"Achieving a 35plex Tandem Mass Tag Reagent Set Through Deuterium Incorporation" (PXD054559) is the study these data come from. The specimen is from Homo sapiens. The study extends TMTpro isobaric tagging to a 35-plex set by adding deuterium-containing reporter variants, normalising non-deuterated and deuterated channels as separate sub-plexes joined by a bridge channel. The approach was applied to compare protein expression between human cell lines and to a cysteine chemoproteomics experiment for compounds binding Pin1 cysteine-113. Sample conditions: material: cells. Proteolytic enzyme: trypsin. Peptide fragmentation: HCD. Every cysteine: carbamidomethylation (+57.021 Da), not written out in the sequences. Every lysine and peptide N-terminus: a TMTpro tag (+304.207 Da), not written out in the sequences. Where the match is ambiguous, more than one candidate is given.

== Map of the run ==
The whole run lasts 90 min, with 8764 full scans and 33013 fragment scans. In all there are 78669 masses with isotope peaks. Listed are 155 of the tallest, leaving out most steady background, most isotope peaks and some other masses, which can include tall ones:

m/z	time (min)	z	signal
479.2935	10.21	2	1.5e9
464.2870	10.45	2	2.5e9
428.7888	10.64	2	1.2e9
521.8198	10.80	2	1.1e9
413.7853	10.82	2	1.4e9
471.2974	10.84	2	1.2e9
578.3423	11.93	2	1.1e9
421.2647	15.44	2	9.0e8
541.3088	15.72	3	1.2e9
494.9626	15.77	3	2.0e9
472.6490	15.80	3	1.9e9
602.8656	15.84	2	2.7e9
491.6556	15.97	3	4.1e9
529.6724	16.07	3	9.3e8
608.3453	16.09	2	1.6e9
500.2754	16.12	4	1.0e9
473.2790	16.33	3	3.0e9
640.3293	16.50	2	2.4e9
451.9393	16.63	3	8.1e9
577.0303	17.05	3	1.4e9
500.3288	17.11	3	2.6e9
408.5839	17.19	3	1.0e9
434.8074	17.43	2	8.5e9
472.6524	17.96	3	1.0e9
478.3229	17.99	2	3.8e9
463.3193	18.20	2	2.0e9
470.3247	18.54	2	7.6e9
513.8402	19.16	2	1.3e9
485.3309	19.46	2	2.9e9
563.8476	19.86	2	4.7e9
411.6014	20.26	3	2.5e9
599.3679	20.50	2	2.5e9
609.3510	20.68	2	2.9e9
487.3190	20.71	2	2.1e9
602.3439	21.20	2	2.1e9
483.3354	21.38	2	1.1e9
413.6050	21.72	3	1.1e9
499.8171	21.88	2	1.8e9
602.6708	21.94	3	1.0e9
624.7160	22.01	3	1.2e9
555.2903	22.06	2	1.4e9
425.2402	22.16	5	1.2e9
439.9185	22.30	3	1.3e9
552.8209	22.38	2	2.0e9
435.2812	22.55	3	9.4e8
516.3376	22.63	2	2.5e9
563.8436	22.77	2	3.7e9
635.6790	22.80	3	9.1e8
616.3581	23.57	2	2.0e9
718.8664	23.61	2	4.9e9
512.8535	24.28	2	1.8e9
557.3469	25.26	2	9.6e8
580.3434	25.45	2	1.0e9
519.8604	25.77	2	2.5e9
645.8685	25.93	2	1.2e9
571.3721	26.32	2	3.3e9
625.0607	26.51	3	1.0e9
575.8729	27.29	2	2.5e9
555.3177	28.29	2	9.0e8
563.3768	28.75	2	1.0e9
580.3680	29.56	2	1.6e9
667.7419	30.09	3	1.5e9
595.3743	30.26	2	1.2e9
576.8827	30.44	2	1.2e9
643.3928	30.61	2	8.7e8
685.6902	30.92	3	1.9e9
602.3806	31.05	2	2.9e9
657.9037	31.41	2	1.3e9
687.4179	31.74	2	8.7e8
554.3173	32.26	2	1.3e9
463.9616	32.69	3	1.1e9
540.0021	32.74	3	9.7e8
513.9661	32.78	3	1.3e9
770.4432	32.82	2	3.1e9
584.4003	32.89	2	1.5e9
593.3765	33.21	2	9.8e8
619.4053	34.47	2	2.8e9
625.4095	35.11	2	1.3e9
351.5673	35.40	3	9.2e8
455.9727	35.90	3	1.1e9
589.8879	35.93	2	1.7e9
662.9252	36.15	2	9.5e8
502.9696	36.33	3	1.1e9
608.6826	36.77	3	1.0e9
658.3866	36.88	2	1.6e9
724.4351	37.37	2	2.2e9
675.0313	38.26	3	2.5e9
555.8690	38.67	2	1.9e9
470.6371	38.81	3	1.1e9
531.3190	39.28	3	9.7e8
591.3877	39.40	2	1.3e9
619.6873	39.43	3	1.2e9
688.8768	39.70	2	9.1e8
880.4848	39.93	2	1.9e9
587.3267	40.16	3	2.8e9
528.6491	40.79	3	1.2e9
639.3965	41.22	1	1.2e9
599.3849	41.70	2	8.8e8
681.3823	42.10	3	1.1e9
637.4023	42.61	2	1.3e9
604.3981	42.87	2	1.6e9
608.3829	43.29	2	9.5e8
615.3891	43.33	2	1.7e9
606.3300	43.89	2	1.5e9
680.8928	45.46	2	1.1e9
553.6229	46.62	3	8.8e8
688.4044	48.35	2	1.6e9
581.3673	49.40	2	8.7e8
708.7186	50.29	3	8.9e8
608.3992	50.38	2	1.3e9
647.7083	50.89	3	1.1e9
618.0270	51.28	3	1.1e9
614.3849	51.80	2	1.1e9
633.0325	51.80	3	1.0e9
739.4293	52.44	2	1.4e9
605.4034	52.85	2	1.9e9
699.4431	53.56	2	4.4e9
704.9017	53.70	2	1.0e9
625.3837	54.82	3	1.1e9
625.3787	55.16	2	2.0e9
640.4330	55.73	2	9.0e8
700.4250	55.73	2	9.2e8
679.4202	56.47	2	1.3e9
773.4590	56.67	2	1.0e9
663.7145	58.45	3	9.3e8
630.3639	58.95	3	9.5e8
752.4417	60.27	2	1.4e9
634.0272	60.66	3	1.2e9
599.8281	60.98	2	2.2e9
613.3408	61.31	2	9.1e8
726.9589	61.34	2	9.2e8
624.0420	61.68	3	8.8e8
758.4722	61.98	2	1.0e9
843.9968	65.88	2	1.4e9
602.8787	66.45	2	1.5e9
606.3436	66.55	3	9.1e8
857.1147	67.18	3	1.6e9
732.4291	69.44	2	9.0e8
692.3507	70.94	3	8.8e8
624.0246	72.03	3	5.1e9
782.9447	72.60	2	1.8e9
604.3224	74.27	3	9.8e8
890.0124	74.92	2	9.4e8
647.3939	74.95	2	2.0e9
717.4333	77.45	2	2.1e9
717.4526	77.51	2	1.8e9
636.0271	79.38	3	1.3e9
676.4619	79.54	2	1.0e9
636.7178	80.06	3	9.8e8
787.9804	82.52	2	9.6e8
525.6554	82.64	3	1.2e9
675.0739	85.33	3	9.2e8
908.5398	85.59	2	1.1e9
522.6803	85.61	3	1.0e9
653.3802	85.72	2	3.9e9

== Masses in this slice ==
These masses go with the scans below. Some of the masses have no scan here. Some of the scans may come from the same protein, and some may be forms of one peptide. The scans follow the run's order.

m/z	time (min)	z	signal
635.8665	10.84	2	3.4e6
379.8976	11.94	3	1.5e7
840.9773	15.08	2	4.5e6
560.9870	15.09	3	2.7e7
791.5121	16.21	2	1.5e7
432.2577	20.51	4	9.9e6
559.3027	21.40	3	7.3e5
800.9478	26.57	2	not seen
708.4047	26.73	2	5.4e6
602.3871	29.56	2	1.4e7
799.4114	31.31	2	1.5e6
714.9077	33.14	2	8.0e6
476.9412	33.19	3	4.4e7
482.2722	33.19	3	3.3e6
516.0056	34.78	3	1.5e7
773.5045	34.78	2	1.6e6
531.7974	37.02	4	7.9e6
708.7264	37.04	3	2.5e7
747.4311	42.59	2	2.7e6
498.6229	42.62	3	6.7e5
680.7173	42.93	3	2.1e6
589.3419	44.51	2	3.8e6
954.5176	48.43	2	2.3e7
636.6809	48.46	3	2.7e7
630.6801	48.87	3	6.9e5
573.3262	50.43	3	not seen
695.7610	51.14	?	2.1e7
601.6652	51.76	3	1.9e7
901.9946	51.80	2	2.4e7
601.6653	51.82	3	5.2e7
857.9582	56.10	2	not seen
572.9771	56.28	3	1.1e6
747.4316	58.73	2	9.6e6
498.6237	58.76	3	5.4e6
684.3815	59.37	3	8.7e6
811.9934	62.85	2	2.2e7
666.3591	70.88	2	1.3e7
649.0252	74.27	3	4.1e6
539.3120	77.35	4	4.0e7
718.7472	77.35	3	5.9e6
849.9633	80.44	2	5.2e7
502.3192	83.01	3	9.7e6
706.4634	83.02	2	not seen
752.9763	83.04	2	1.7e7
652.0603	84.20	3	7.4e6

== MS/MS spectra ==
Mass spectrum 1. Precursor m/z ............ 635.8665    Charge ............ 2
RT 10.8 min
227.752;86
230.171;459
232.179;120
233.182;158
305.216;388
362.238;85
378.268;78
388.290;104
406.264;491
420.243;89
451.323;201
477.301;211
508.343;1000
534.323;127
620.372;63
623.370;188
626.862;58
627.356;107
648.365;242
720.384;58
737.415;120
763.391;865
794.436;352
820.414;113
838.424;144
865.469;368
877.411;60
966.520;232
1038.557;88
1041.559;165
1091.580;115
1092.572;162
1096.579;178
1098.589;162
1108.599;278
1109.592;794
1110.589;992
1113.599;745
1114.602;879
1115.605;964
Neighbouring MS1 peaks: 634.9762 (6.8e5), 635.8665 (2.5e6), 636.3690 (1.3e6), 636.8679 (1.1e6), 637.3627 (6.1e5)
Interpretation: TAGNDGK (confidence 0.99)
From: Cation-independent mannose-6-phosphate receptor (IGF2R, P11717)
Peak annotations: 508.343 y2 | 763.391 b5 | 406.264 b1 | 305.216 intact tag | 865.469 y6 | 794.436 y5 | 648.365 b4 | 477.301 b2 | 451.323 y1 | 623.370 y3 | 534.323 b3 | 737.415 y4 | 820.414 b6 | 627.356 precursor-NH3++ | 378.268 a1 | 620.372 a4 | 720.384 y4-NH3 | 626.862 precursor-H2O++

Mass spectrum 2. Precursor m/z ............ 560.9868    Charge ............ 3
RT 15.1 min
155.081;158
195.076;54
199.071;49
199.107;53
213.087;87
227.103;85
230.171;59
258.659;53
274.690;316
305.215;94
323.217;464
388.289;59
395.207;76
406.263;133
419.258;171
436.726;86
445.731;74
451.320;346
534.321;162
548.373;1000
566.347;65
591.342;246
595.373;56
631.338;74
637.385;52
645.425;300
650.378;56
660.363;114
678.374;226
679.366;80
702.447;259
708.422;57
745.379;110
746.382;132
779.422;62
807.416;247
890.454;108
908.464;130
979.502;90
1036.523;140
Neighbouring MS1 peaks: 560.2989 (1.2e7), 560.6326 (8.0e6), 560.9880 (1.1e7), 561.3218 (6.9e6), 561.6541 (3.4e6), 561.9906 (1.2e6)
Interpretation: TQGSETAGPPK (confidence 0.99)
From: Surfeit locus protein 6 (SURF6, O75683)
Peak annotations: 548.373 y2 | 323.217 y3++ | 451.320 y1 | 274.690 y2++ | 645.425 y3 | 702.447 y4 | 807.416 b5 | 591.342 b3 | 678.374 b4 | 534.321 b2 | 155.081 GP internal | 1036.523 b8 | 406.263 b1 | 908.464 b6 | 660.363 b4-H2O | 890.454 b6-H2O | 305.215 intact tag | 979.502 b7 | 779.422 a5 | 650.378 a4

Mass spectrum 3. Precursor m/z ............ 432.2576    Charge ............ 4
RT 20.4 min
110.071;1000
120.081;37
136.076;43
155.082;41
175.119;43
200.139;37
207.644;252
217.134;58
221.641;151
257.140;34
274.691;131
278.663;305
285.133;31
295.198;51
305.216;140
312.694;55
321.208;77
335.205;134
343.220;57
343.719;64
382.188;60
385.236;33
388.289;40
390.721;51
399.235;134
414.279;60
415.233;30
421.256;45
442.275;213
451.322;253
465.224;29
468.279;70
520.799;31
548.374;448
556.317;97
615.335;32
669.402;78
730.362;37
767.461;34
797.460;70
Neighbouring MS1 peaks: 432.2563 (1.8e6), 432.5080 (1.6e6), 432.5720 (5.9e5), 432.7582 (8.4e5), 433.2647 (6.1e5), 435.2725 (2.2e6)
Interpretation: HNLQPFHPK (confidence 0.99)
From: Rap guanine nucleotide exchange factor 6 (RAPGEF6, Q8TEU7)
Peak annotations: 110.071 Imm-H | 548.374 y2 | 278.663 b2++ | 451.322 y1 | 442.275 b1 | 221.641 b1++ | 305.216 intact tag | 335.205 b3++ | 399.235 b4++ | 274.691 y2++ | 556.317 b2 | 669.402 b3 | 797.460 b4 | 382.188 PFH internal | 414.279 a1 | 343.220 y3++ | 390.721 b4-NH3++ | 120.081 Imm-F | 257.140 FH-CO internal | 285.133 FH internal | 520.799 y6-NH3++

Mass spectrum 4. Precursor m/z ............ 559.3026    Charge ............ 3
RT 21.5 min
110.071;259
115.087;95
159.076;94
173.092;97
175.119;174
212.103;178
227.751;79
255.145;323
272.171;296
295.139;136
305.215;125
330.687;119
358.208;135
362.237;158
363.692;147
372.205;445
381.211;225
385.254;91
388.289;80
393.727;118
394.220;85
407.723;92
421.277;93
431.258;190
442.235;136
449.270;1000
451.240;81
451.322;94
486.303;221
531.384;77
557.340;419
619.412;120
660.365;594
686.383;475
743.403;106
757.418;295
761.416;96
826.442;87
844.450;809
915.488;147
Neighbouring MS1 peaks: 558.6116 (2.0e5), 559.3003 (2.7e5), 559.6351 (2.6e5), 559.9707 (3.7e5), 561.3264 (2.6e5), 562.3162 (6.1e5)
Interpretation: GSPNTASAEATLPR (confidence 0.99)
From: Integrator complex assembly factor BRAT1 (BRAT1, Q6PJG6)
Peak annotations: 449.270 b2 | 844.450 y8 | 660.365 b4 | 686.383 y6 | 557.340 y5 | 255.145 y2-NH3 | 272.171 y2 | 757.418 y7 | 486.303 y4 | 431.258 b2-H2O | 212.103 PN internal | 175.119 y1 | 362.237 b1 | 915.488 y9 | 305.215 intact tag | 743.403 b5-H2O | 173.092 TA internal | 761.416 b5 | 159.076 AS internal | 421.277 a2 | 385.254 y3 | 826.442 y8-H2O

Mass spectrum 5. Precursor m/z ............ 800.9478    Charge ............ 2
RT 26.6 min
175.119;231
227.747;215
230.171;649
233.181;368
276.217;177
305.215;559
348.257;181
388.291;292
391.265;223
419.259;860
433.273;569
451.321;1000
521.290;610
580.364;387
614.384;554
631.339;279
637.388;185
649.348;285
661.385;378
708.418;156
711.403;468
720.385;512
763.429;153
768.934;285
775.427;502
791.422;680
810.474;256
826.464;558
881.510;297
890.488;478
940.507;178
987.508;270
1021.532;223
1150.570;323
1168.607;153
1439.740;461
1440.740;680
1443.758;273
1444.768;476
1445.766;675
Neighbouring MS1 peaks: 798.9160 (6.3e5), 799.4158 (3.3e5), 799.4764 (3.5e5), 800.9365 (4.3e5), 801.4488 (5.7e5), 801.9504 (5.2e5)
Interpretation: TDQAAVMEK (confidence 0.99)
From: Inactive tyrosine-protein kinase PEAK1 (PEAK1, Q9H792)
Peak annotations: 451.321 y1 | 791.422 b5 | 521.290 b2 | 305.215 intact tag | 720.385 b4 | 890.488 b6 | 711.403 y3 | 580.364 y2 | 1150.570 b8 | 881.510 y5 | 649.348 b3 | 631.339 b3-H2O | 810.474 y4 | 1021.532 b7 | 763.429 a5

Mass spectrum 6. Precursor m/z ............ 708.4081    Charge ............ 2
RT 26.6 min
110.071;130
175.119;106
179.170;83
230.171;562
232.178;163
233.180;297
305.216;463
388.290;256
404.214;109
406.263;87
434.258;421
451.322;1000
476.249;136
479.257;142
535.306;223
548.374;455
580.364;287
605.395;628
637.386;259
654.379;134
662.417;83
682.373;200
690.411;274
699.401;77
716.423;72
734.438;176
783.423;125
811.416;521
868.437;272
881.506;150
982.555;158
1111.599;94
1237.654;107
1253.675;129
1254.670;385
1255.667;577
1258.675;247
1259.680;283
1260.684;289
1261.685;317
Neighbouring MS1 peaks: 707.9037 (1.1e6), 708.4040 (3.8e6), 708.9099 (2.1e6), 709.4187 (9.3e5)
Interpretation: ETFEGPK (confidence 0.99)
From: Probable ATP-dependent RNA helicase DHX40 (DHX40, Q8IX18)
Peak annotations: 451.322 y1 | 605.395 y3 | 811.416 b4 | 305.216 intact tag | 548.374 y2 | 434.258 b1 | 868.437 b5 | 535.306 b2 | 682.373 b3 | 734.438 y4 | 982.555 y6 | 881.506 y5 | 654.379 a3 | 783.423 a4 | 406.263 a1 | 699.401 precursor-H2O++ | 716.423 y4-H2O

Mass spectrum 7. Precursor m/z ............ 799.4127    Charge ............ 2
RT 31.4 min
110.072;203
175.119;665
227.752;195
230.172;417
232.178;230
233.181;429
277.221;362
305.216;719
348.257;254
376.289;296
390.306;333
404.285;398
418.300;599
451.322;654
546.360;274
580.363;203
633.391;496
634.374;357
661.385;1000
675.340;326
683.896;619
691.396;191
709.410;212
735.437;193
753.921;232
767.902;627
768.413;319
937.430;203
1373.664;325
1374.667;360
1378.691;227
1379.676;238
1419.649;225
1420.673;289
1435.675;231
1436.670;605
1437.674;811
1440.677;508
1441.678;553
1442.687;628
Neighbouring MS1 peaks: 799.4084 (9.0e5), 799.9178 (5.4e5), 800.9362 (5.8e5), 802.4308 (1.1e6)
Interpretation: VQEFNNCLNR (confidence 0.90)
From: Inactive tyrosine-protein kinase PEAK1 (PEAK1, Q9H792)
Peak annotations: 661.385 b3 | 305.216 intact tag | 175.119 y1 | 633.391 a3 | 404.285 b1 | 376.289 a1 | 937.430 y7

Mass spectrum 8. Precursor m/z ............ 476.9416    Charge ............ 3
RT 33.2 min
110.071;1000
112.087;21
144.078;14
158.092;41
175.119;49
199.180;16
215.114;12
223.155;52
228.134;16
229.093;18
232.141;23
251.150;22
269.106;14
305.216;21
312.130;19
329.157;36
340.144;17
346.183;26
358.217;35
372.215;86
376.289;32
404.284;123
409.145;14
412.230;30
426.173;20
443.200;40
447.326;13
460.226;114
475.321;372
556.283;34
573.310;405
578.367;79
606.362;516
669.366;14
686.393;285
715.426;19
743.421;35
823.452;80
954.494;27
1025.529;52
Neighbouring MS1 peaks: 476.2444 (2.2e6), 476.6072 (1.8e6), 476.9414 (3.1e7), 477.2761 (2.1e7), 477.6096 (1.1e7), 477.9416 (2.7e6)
Interpretation: VAMHILNNGR (confidence 0.99)
From: Very long-chain specific acyl-CoA dehydrogenase, mitochondrial (ACADVL, P49748)
Peak annotations: 110.071 Imm-H | 606.362 b3 | 573.310 y5 | 475.321 b2 | 686.393 y6 | 404.284 b1 | 460.226 y4 | 372.215 b4++ | 823.452 y7 | 578.367 a3 | 223.155 HI-CO internal | 1025.529 y9 | 175.119 y1 | 158.092 y1-NH3 | 443.200 y4-NH3 | 329.157 y3-NH3 | 743.421 b4 | 556.283 y5-NH3 | 376.289 a1 | 412.230 y7++ | 954.494 y8 | 346.183 y3 | 232.141 y2 | 251.150 HI internal | 112.087 Imm-R-NH3 | 305.216 intact tag | 715.426 a4 | 229.093 NN internal | 340.144 AMH internal | 228.134 LN internal | 269.106 MH internal | 669.366 y6-NH3 | 447.326 a2 | 215.114 y2-NH3

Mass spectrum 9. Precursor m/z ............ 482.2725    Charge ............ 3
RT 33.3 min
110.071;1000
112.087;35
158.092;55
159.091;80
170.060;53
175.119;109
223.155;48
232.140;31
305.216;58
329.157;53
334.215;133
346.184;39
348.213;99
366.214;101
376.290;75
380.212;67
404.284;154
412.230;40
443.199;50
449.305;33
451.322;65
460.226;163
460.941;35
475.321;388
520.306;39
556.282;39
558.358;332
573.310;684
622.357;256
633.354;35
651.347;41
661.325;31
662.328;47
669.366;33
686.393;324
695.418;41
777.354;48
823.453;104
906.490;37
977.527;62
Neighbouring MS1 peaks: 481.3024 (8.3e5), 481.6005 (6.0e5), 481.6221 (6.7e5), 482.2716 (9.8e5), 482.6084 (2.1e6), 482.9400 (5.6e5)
Compared with scan 8, the neutral mass is about 15.99 Da heavier. Shared peaks include that scan's y1, y2, y3, y4, y5, y6, y7 and y7++. Shifted by that mass, divided by the ion's charge: scan 8's b3 to 622.357, b4++ to 380.212.
Interpretation: VAM(+15.99)HILNNGR (confidence 0.99)
From: Very long-chain specific acyl-CoA dehydrogenase, mitochondrial (ACADVL, P49748)
Peak annotations: 110.071 Imm-H | 573.310 y5 | 475.321 b2 | 558.358 b3-CH4SO | 686.393 y6 | 622.357 b3 | 460.226 y4 | 404.284 b1 | 175.119 y1 | 823.453 y7 | 376.290 a1 | 380.212 b4++ | 977.527 y9-CH4SO | 305.216 intact tag | 158.092 y1-NH3 | 329.157 y3-NH3 | 443.199 y4-NH3 | 695.418 b4-CH4SO | 412.230 y7++ | 346.184 y3 | 556.282 y5-NH3 | 906.490 y8-CH4SO | 460.941 precursor-CH4SO+++ | 112.087 Imm-R-NH3 | 669.366 y6-NH3 | 232.140 y2

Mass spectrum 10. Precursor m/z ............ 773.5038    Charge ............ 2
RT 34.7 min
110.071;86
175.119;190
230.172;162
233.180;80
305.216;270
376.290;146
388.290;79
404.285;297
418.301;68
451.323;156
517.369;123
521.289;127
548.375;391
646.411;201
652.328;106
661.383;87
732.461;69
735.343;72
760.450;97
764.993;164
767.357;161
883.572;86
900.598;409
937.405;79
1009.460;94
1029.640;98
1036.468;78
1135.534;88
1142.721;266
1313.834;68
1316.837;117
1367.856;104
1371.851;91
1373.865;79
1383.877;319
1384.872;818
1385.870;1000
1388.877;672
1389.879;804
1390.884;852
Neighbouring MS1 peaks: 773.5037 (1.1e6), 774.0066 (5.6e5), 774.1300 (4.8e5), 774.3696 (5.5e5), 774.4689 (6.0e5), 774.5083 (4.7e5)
Interpretation: VLEPVRPK (confidence 0.99)
From: 2-aminoethanethiol dioxygenase (ADO, Q96SZ5)
Peak annotations: 900.598 y5 | 548.375 y2 | 404.285 b1 | 305.216 intact tag | 1142.721 y7 | 646.411 b3 | 764.993 precursor-NH3++ | 451.323 y1 | 376.290 a1 | 517.369 b2 | 1029.640 y6 | 883.572 y5-NH3

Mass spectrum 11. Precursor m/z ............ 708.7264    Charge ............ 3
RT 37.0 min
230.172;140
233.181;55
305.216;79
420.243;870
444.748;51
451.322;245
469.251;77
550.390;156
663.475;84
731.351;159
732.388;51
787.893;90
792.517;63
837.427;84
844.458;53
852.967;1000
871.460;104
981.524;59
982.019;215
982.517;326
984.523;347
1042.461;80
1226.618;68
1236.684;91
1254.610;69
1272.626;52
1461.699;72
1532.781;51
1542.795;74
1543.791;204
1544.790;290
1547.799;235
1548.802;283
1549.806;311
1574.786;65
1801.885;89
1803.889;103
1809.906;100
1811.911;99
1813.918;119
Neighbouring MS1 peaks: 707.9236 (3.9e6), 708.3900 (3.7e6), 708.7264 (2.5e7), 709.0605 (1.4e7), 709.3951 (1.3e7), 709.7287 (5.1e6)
Interpretation: DPSQRPSMEEIVK (confidence 0.99)
From: Mitogen-activated protein kinase kinase kinase 7 (MAP3K7, O43318)
Peak annotations: 852.967 y12++ | 420.243 b1 | 451.322 y1 | 731.351 b10++ | 550.390 y2 | 871.460 b5-NH3 | 1236.684 y8 | 787.893 b11++ | 663.475 y3 | 837.427 b12++ | 305.216 intact tag | 469.251 PSQR internal | 1461.699 b10 | 1574.786 b11 | 792.517 y4 | 844.458 y12-NH3++ | 732.388 b4 | 444.748 b5++

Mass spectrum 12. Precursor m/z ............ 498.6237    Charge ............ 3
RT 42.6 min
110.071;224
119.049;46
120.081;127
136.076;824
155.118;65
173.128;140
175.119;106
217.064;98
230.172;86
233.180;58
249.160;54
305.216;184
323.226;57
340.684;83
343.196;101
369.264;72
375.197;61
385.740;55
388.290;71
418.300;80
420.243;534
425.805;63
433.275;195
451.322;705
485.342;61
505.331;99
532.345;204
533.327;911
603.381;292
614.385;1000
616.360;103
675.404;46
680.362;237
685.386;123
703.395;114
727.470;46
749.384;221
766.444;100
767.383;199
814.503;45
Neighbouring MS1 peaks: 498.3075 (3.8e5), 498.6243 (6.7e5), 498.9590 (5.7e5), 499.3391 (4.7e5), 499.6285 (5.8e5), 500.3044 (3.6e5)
Interpretation: DIM(+15.99)SIYK (confidence 0.99)
From: Ubiquitin-conjugating enzyme E2 Z (UBE2Z, Q9H832)
Peak annotations: 614.385 y2 | 533.327 b2 | 136.076 Imm-Y | 451.322 y1 | 420.243 b1 | 680.362 b3 | 749.384 b4-H2O | 305.216 intact tag | 703.395 b4-CH4SO | 505.331 a2 | 727.470 y3 | 814.503 y4

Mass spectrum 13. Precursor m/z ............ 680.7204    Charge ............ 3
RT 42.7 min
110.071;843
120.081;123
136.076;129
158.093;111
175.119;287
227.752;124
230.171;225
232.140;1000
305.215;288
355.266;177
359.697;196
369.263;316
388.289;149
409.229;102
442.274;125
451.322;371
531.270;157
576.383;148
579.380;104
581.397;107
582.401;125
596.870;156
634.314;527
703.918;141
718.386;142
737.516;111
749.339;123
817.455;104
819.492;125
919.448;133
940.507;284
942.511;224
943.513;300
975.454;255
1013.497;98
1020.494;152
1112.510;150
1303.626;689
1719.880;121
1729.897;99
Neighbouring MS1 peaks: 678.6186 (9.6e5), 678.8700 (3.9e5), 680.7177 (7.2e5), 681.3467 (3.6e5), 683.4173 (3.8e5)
Interpretation: KPWTAVDTSVDGR (confidence 0.99)
From: Cation-independent mannose-6-phosphate receptor (IGF2R, P11717)
Peak annotations: 232.140 y2 | 1303.626 y12 | 634.314 y6 | 369.263 b1++ | 305.215 intact tag | 175.119 y1 | 596.870 b5++ | 1020.494 y10 | 703.918 b7++ | 919.448 y9 | 749.339 y7 | 737.516 b1 | 158.093 y1-NH3

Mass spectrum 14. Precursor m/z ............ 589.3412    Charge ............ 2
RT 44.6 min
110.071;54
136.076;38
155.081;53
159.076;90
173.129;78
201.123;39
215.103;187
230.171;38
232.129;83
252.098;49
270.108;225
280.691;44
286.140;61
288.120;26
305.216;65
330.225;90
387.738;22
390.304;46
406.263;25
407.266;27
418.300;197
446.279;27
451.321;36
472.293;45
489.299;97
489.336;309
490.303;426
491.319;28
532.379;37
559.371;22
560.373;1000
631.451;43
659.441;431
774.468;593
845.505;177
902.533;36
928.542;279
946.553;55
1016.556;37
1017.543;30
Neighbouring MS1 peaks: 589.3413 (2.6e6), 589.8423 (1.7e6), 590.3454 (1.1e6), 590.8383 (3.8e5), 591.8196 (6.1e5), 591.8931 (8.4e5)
Interpretation: LAAVDATVN (confidence 0.99)
From: Protein disulfide-isomerase A6 (PDIA6, Q15084) (or a close relative)
Peak annotations: 560.373 b3 | 774.468 b5 | 659.441 b4 | 489.336 b2 | 928.542 b7-H2O | 270.108 DAT-H2O internal | 418.300 b1 | 215.103 y2-NH3 | 845.505 b6 | 232.129 y2 | 173.129 TV-CO internal | 305.216 intact tag | 286.140 AVD internal | 946.553 b7 | 390.304 a1 | 631.451 a4 | 201.123 TV internal | 532.379 a3 | 288.120 DAT internal

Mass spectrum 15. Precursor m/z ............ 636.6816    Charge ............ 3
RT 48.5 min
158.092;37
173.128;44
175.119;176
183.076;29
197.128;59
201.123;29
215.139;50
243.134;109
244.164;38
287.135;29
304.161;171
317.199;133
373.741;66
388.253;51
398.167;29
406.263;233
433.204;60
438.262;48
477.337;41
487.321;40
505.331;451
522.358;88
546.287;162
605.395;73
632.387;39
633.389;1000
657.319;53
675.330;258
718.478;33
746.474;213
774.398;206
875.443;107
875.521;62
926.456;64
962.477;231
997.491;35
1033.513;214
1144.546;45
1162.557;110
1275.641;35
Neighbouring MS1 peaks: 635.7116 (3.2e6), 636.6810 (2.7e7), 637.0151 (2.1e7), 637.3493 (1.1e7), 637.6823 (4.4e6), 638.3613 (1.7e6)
Interpretation: TVQIEASTVEIEER (confidence 0.99)
From: Septin-2 (SEPTIN2, Q15019)
Peak annotations: 633.389 b3 | 505.331 b2 | 675.330 y5 | 406.263 b1 | 962.477 y8 | 1033.513 y9 | 746.474 b4 | 774.398 y6 | 175.119 y1 | 304.161 y2 | 546.287 y4 | 1162.557 y10 | 243.134 IE internal | 875.443 y7 | 605.395 a3 | 875.521 b5 | 433.204 y3 | 657.319 y5-H2O | 215.139 IE-CO internal | 1144.546 y10-H2O | 173.128 TV-CO internal | 477.337 a2 | 487.321 b2-H2O | 158.092 y1-NH3 | 1275.641 y11 | 718.478 a4 | 201.123 TV internal | 287.135 y2-NH3

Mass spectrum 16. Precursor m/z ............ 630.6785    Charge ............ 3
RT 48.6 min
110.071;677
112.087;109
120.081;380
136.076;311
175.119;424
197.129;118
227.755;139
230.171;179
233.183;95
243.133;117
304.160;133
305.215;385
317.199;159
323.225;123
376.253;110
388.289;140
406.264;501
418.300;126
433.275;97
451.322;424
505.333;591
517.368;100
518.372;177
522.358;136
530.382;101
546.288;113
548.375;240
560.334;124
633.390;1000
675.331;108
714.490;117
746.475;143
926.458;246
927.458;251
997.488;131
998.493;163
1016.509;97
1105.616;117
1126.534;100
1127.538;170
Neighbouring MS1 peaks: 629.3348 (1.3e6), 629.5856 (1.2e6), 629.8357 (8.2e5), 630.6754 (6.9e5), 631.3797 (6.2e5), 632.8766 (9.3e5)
Against scan 15, the neutral mass is about 18.01 Da lighter. Shared peaks include scan 15's b1, b2, b3, b4, y1, y2, y4 and y5.
Interpretation: TVQIEAST(-18.01)VEIEER (confidence 0.55) or TVQIEAS(-18.01)TVEIEER (confidence 0.30)
From: Septin-2 (SEPTIN2, Q15019)
Peak annotations for the first candidate: 633.390 b3 | 505.333 b2 | 406.264 b1 | 175.119 y1 | 305.215 intact tag | 927.458 y8-H2O isotope | 926.458 y8-H2O | 998.493 y9-H2O isotope | 746.475 b4 | 304.160 y2 | 997.488 y9-H2O | 243.133 IE internal | 546.288 y4 | 112.087 Imm-R-NH3 | 675.331 y5 | 1126.534 y10-H2O

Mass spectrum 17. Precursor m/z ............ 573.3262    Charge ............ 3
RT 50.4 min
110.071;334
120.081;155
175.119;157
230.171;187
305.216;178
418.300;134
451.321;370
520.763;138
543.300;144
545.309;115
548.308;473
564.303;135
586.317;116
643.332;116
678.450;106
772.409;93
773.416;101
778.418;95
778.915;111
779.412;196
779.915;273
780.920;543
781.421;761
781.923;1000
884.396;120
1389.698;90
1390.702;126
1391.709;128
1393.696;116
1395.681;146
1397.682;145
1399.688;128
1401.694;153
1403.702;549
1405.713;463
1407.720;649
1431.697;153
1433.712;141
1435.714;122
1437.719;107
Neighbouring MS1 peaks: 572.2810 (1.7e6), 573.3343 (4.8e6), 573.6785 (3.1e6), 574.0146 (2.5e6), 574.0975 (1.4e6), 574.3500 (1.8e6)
Interpretation: LEENIDNIK + a sodium ion in place of a proton (+21.982 Da) (site open) (confidence 0.40)
From: DNA repair protein RAD50 (RAD50, Q92878), if the peptide is right
Peak annotations: 451.321 y1 | 305.216 intact tag | 418.300 b1 | 586.317 y7++ | 678.450 y3 | 772.409 b4-H2O

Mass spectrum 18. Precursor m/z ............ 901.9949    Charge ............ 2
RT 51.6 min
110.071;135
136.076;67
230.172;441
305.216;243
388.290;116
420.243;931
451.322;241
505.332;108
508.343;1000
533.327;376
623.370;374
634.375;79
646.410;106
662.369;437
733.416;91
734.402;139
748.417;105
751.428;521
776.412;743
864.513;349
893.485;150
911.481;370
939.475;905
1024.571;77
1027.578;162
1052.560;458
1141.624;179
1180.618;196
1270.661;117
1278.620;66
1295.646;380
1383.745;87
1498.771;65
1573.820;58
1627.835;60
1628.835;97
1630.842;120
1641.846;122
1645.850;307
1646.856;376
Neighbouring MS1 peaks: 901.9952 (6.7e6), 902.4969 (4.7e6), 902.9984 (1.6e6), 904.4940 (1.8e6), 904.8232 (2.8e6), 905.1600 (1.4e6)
Interpretation: DIENYIQDGK (confidence 0.99)
From: DNA repair protein RAD50 (RAD50, Q92878)
Peak annotations: 508.343 y2 | 420.243 b1 | 939.475 b5 | 776.412 b4 | 751.428 y4 | 1052.560 b6 | 662.369 b3 | 1295.646 b8 | 533.327 b2 | 623.370 y3 | 911.481 a5 | 864.513 y5 | 305.216 intact tag | 451.322 y1 | 1180.618 b7 | 1141.624 y7 | 1027.578 y6 | 893.485 precursor-NH3++ | 734.402 y4-NH3 | 1270.661 y8 | 505.332 a2 | 748.417 a4 | 733.416 y4-H2O | 1383.745 y9 | 634.375 a3 | 1024.571 a6 | 136.076 Imm-Y | 1278.620 b8-NH3

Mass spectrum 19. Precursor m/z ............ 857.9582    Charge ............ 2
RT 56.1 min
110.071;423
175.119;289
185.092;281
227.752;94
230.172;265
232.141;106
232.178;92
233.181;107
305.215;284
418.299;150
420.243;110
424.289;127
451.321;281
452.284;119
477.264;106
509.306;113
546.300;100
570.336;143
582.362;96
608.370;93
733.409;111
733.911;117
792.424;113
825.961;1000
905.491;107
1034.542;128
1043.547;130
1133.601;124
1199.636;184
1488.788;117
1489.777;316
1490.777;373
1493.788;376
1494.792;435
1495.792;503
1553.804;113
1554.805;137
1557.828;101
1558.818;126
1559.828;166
Interpretation: FGVSSVAEAM(+15.99)ALGR (confidence 0.90)
From: DNA polymerase delta catalytic subunit (POLD1, P28340)
Peak annotations: 825.961 precursor-CH4SO++ | 175.119 y1 | 305.215 intact tag | 1199.636 y13-CH4SO | 570.336 y6-CH4SO | 1043.547 y11-CH4SO | 424.289 a1 | 452.284 b1 | 509.306 b2 | 232.141 y2 | 608.370 b3

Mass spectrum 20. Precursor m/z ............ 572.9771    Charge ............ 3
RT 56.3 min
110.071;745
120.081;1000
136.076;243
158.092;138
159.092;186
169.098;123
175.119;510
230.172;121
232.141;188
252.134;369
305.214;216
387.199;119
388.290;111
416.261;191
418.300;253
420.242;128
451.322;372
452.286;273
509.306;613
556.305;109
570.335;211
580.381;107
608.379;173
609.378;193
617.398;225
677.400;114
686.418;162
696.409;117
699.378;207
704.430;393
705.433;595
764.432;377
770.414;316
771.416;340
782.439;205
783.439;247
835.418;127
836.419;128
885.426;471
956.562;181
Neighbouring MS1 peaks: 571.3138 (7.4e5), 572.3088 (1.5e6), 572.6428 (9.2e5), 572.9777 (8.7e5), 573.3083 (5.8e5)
Interpretation: FGVSSVAEAM(+15.99)ALGR with an M+2 precursor (confidence 0.99)
From: DNA polymerase delta catalytic subunit (POLD1, P28340)
Peak annotations: 120.081 Imm-F | 509.306 b2 | 175.119 y1 | 764.432 b5-H2O | 771.416 y8-CH4SO isotope | 770.414 y8-CH4SO | 452.286 b1 | 783.439 b5 isotope | 305.214 intact tag | 570.335 y6-CH4SO | 699.378 y7-CH4SO | 782.439 b5 | 609.378 b3 isotope | 416.261 y4 | 232.141 y2 | 608.379 b3 | 158.092 y1-NH3 | 677.400 b4-H2O | 580.381 a3

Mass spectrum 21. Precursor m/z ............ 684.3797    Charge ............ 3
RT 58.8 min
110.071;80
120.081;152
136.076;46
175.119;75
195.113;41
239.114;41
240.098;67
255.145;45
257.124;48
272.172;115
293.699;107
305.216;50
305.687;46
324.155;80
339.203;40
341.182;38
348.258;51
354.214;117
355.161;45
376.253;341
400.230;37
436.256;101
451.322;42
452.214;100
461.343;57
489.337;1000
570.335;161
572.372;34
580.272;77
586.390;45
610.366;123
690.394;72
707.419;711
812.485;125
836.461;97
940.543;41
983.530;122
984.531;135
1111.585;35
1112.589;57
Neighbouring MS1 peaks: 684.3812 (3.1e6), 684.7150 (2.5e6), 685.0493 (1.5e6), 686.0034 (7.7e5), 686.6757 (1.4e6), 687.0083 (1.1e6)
Interpretation: ALPPEQQFEPPLQPR (confidence 0.99)
From: 2-aminoethanethiol dioxygenase (ADO, Q96SZ5)
Peak annotations: 489.337 b2 | 707.419 y6 | 376.253 b1 | 120.081 Imm-F | 984.531 y8 isotope | 812.485 b5 | 610.366 y5 | 983.530 y8 | 354.214 y6++ | 272.172 y2 | 436.256 PPLQ internal | 452.214 PPEQ internal | 836.461 y7 | 324.155 PPE internal | 580.272 PPEQQ internal | 175.119 y1 | 690.394 y6-NH3 | 461.343 a2 | 348.258 a1 | 305.216 intact tag | 257.124 QQ internal | 305.687 y5++ | 255.145 y2-NH3 | 355.161 PEQ internal | 586.390 b3 | 195.113 PP internal | 940.543 b6 | 339.203 PLQ internal | 400.230 y3 | 1111.585 y9

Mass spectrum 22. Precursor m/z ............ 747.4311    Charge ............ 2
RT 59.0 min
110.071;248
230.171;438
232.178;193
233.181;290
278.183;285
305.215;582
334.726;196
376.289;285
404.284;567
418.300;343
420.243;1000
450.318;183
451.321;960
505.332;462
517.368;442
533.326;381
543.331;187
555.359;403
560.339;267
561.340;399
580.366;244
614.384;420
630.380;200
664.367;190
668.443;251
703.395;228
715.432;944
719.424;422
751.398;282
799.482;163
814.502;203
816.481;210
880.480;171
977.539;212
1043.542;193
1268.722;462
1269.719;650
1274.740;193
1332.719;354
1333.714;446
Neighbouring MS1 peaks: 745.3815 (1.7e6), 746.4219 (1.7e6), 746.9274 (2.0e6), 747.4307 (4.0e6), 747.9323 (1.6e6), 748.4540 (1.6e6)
Same neutral mass as scan 12, at another charge, but 16 min later. Recurring here: scan 12's b1, b2, y1, y2 and y4.
Interpretation: DIM(+15.99)SIYK (confidence 0.99)
From: Ubiquitin-conjugating enzyme E2 Z (UBE2Z, Q9H832)
Peak annotations: 420.243 b1 | 451.321 y1 | 715.432 precursor-CH4SO++ | 305.215 intact tag | 505.332 a2 | 614.384 y2 | 533.326 b2 | 703.395 b4-CH4SO | 816.481 b5-CH4SO | 814.502 y4 | 1043.542 b6 | 880.480 b5

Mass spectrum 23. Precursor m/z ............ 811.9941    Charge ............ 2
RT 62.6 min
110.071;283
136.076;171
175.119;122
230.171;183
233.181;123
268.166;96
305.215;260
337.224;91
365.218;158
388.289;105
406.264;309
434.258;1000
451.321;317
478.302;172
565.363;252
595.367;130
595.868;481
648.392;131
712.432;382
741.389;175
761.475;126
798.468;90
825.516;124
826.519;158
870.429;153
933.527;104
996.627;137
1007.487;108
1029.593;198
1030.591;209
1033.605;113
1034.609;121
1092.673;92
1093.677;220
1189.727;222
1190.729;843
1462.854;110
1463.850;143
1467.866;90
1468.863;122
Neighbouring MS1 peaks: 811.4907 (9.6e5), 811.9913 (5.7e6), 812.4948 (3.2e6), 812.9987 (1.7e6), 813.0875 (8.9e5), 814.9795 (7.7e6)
Interpretation: EPPGLIFNK (confidence 0.99)
From: Surfeit locus protein 6 (SURF6, O75683)
Peak annotations: 434.258 b1 | 712.432 y3 | 451.321 y1 | 406.264 a1 | 305.215 intact tag | 565.363 y2 | 1189.727 y8 | 478.302 PPGLI internal | 365.218 PPGL internal | 595.367 y8++ | 825.516 y4 | 268.166 PGL internal | 1092.673 y7 | 798.468 b5

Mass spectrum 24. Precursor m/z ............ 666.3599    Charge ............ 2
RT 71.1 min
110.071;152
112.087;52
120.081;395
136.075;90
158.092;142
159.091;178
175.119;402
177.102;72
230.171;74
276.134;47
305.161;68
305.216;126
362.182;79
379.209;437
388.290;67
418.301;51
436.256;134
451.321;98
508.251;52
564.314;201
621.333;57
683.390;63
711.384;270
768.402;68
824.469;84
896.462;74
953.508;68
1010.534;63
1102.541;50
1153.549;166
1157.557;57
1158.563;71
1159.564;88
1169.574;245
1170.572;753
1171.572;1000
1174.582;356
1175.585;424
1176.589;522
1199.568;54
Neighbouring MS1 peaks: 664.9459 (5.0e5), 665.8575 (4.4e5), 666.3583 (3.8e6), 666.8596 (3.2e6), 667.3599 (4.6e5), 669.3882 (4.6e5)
Interpretation: MQFLEGFR (confidence 0.99)
From: E3 ubiquitin-protein ligase UBR1 (UBR1, Q8IWV7)
Peak annotations: 379.209 y3 | 175.119 y1 | 120.081 Imm-F | 711.384 b3 | 564.314 b2 | 158.092 y1-NH3 | 436.256 b1 | 305.216 intact tag | 824.469 b4 | 362.182 y3-NH3 | 896.462 y7 | 768.402 y6 | 305.161 y2-NH3 | 953.508 b5 | 683.390 a3 | 1010.534 b6 | 621.333 y5 | 508.251 y4 | 112.087 Imm-R-NH3

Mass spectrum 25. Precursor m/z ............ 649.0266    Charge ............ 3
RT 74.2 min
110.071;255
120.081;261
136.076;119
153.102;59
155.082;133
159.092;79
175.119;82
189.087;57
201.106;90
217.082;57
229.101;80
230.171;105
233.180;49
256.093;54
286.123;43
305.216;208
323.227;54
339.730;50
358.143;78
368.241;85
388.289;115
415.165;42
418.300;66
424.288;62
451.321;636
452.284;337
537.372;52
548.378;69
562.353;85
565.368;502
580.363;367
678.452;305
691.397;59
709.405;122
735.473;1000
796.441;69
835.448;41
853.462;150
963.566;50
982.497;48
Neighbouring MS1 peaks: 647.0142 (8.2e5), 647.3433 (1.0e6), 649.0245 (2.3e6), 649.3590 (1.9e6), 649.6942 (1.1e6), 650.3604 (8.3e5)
Interpretation: FLLGPMEGSEEK (confidence 0.99)
From: Pseudouridylate synthase TRUB2, mitochondrial (TRUB2, O95900)
Peak annotations: 735.473 b4 | 451.321 y1 | 565.368 b2 | 580.363 y2 | 452.284 b1 | 678.452 b3 | 120.081 Imm-F | 305.216 intact tag | 853.462 y5 | 155.082 GP internal | 709.405 y3 | 201.106 PM-CO internal | 562.353 y2-H2O | 229.101 PM internal | 358.143 PME internal | 796.441 y4 | 424.288 a1 | 691.397 y3-H2O | 189.087 SE-CO internal | 217.082 SE internal | 537.372 a2 | 963.566 b6 | 982.497 y6 | 286.123 GPM internal | 415.165 GPME internal | 835.448 y5-H2O

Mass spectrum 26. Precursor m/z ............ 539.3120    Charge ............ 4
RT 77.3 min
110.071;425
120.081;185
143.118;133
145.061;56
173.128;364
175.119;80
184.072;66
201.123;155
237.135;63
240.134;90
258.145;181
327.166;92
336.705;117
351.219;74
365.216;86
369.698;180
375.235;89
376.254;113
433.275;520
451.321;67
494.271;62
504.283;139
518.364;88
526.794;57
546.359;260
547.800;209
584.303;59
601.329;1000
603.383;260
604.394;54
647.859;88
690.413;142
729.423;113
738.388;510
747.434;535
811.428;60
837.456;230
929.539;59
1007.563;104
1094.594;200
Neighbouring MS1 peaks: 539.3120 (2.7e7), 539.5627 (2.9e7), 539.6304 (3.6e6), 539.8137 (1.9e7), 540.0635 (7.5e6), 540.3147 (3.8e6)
Interpretation: AGLGSGLSLSGLVHPELSR (confidence 0.99)
From: Very long-chain specific acyl-CoA dehydrogenase, mitochondrial (ACADVL, P49748)
Peak annotations: 601.329 y5 | 747.434 b6 | 433.275 b2 | 738.388 y6 | 110.071 Imm-H | 173.128 LS-CO internal | 603.383 b4 | 546.359 b3 | 837.456 y7 | 547.800 y10++ | 1094.594 y10 | 258.145 LGS internal | 369.698 y6++ | 201.123 LS internal | 690.413 b5 | 504.283 y4 | 376.254 b1 | 729.423 b6-H2O | 1007.563 y9 | 240.134 LGS-H2O internal | 375.235 y3 | 647.859 y12++ | 518.364 a3 | 175.119 y1 | 237.135 VH internal | 929.539 b8-H2O | 584.303 y5-NH3 | 145.061 GS internal

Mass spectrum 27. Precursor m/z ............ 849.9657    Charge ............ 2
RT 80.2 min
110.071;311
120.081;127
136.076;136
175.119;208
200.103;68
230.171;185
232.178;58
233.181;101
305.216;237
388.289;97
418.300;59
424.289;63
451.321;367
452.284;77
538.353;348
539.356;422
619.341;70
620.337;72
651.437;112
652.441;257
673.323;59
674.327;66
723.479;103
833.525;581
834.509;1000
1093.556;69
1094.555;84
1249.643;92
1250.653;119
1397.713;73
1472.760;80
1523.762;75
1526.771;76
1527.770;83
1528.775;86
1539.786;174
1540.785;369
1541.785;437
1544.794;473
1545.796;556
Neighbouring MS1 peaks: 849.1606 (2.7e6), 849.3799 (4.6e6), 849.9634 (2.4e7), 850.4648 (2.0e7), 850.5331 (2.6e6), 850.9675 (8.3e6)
Interpretation: FGVSSVAEAMALGR (confidence 0.60)
From: DNA polymerase delta catalytic subunit (POLD1, P28340), if the peptide is right
Peak annotations: 305.216 intact tag | 175.119 y1 | 120.081 Imm-F | 452.284 b1 | 424.289 a1

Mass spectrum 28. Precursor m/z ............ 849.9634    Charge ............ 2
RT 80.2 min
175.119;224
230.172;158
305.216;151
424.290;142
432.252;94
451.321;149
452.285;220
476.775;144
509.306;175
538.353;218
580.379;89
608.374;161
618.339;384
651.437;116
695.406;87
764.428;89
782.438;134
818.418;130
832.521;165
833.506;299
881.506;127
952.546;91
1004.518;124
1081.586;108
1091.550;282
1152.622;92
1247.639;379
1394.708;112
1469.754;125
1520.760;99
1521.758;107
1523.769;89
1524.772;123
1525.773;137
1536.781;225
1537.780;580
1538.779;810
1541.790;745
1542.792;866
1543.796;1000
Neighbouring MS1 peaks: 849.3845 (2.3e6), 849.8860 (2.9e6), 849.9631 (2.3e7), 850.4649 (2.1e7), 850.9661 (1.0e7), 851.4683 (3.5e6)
Against scan 19, the neutral mass is about 15.99 Da lighter. Recurring here: that scan's b1, b2, b3 and y1.
Interpretation: FGVSSVAEAMALGR (confidence 0.99)
From: DNA polymerase delta catalytic subunit (POLD1, P28340)
Peak annotations: 618.339 y6 | 1247.639 y13 | 1091.550 y11 | 175.119 y1 | 452.285 b1 | 509.306 b2 | 608.374 b3 | 305.216 intact tag | 424.290 a1 | 782.438 b5 | 818.418 y8 | 881.506 b6 | 1004.518 y10 | 1081.586 b8 | 1152.622 b9 | 952.546 b7 | 580.379 a3 | 764.428 b5-H2O | 695.406 b4

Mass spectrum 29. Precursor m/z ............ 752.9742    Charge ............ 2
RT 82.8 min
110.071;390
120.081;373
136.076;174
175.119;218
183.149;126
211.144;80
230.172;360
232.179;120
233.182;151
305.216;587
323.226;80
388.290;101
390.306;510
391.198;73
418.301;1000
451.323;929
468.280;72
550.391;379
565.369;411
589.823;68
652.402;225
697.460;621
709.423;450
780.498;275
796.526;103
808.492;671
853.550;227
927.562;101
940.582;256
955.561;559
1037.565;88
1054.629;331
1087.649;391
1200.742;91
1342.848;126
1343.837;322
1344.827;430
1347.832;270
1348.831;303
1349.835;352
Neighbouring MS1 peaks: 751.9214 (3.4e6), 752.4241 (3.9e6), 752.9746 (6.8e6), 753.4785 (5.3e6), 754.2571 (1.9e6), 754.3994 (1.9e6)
Interpretation: IFSGVFVK (confidence 0.99)
From: Ribosomal protein uL30-like (RPL7L1, Q6DKI1)
Peak annotations: 418.301 b1 | 451.323 y1 | 808.492 b5 | 697.460 y3 | 305.216 intact tag | 955.561 b6 | 390.306 a1 | 709.423 b4 | 565.369 b2 | 1087.649 y7 | 550.391 y2 | 120.081 Imm-F | 1054.629 b7 | 780.498 a5 | 940.582 y6 | 853.550 y5 | 652.402 b3 | 796.526 y4 | 927.562 a6 | 391.198 FSGV internal

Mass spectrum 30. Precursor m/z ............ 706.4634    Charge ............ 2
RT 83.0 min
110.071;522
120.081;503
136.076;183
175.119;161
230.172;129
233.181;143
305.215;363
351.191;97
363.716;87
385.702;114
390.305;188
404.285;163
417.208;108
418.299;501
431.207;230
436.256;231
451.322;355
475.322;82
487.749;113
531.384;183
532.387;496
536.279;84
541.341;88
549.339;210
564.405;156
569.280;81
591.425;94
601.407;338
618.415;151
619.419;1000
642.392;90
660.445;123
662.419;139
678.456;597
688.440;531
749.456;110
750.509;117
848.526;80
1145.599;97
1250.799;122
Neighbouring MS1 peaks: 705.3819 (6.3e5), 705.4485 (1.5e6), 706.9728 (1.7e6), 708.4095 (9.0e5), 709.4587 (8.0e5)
Interpretation: IFPSVIK (confidence 0.95)
From: E3 ubiquitin-protein ligase UBR1 (UBR1, Q8IWV7)
Peak annotations: 120.081 Imm-F | 418.299 b1 | 305.215 intact tag | 451.322 y1 | 390.305 a1 | 564.405 y2 | 662.419 b3 | 750.509 y4 | 749.456 b4 | 848.526 b5

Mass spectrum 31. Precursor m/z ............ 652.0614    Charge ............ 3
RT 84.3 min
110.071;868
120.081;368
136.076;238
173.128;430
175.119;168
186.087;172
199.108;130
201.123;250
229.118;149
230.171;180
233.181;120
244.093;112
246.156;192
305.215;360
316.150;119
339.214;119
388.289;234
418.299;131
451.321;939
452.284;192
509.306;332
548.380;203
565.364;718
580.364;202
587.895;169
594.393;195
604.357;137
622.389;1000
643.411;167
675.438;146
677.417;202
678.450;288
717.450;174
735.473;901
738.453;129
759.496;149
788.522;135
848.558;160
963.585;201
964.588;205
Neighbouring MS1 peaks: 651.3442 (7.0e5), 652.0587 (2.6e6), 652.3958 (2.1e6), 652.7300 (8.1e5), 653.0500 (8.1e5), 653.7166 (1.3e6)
Interpretation: none found

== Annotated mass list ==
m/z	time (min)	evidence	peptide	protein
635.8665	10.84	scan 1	TAGNDGK	IGF2R
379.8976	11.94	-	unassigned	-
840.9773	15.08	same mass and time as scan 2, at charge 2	TQGSETAGPPK	SURF6
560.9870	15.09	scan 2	TQGSETAGPPK	SURF6
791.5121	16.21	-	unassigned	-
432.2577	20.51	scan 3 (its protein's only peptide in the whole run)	HNLQPFHPK	RAPGEF6 (rests on one peptide)
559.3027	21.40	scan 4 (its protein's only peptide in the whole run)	GSPNTASAEATLPR	BRAT1 (rests on one peptide)
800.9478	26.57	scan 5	TDQAAVMEK	PEAK1
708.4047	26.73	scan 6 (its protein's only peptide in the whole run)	ETFEGPK	DHX40 (rests on one peptide)
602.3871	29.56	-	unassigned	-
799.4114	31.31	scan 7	VQEFNNCLNR	PEAK1
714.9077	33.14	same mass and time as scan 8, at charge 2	VAMHILNNGR	ACADVL
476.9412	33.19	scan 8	VAMHILNNGR	ACADVL
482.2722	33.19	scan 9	VAM(+15.99)HILNNGR	ACADVL
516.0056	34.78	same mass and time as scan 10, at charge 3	VLEPVRPK	ADO
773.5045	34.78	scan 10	VLEPVRPK	ADO
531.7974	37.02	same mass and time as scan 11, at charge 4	DPSQRPSMEEIVK	MAP3K7
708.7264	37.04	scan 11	DPSQRPSMEEIVK	MAP3K7
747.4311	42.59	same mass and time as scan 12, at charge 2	DIM(+15.99)SIYK	UBE2Z
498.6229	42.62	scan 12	DIM(+15.99)SIYK	UBE2Z
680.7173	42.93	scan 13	KPWTAVDTSVDGR	IGF2R
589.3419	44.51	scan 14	LAAVDATVN	PDIA6 (or a close relative)
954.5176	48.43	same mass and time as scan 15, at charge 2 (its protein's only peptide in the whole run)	TVQIEASTVEIEER	SEPTIN2 (rests on one peptide)
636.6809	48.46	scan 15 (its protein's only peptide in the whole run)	TVQIEASTVEIEER	SEPTIN2 (rests on one peptide)
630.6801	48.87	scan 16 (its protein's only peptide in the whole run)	TVQIEAST(-18.01)VEIEER (site uncertain)	SEPTIN2 (rests on one peptide)
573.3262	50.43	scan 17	LEENIDNIK plus a sodium ion in place of a proton (+21.982 Da), site not determined (only a guess)	RAD50, if the peptide is right
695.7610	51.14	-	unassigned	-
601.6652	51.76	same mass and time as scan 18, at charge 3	DIENYIQDGK	RAD50
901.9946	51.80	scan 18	DIENYIQDGK	RAD50
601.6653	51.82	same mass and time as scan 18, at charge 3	DIENYIQDGK	RAD50
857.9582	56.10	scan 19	FGVSSVAEAM(+15.99)ALGR	POLD1
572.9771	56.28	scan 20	FGVSSVAEAM(+15.99)ALGR with an M+2 precursor	POLD1
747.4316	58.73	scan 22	DIM(+15.99)SIYK	UBE2Z
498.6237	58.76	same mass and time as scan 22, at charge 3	DIM(+15.99)SIYK	UBE2Z
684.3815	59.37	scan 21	ALPPEQQFEPPLQPR	ADO
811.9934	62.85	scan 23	EPPGLIFNK	SURF6
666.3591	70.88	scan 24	MQFLEGFR	UBR1
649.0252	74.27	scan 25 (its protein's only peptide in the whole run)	FLLGPMEGSEEK	TRUB2 (rests on one peptide)
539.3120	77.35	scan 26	AGLGSGLSLSGLVHPELSR	ACADVL
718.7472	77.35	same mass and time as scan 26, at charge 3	AGLGSGLSLSGLVHPELSR	ACADVL
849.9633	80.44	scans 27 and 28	FGVSSVAEAMALGR	POLD1
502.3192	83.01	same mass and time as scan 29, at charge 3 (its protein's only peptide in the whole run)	IFSGVFVK	RPL7L1 (rests on one peptide)
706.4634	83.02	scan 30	IFPSVIK	UBR1
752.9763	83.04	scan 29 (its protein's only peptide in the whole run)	IFSGVFVK	RPL7L1 (rests on one peptide)
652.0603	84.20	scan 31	unassigned	-

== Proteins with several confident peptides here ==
- Scans 1 and 13: 2 peptides of Cation-independent mannose-6-phosphate receptor (IGF2R, P11717). These scans cover residues 437-443 and 1104-1116 of its 2491 residues.
- Scans 2 and 23: 2 peptides of Surfeit locus protein 6 (SURF6, O75683). These scans cover residues 35-45 and 194-202 of its 361 residues.
- Scans 5 and 7: 2 peptides of Inactive tyrosine-protein kinase PEAK1 (PEAK1, Q9H792). These scans cover residues 706-715 and 1009-1017 of its 1746 residues.
- Scans 8, 9 and 26: 2 peptides of Very long-chain specific acyl-CoA dehydrogenase, mitochondrial (ACADVL, P49748). These scans cover residues 332-341 and 513-531 of its 655 residues.
- Scans 10 and 21: 2 peptides of 2-aminoethanethiol dioxygenase (ADO, Q96SZ5). These scans cover residues 146-160 and 225-232 of its 270 residues.
- Scans 24 and 30: 2 peptides of E3 ubiquitin-protein ligase UBR1 (UBR1, Q8IWV7). These scans cover residues 193-199 and 496-503 of its 1749 residues.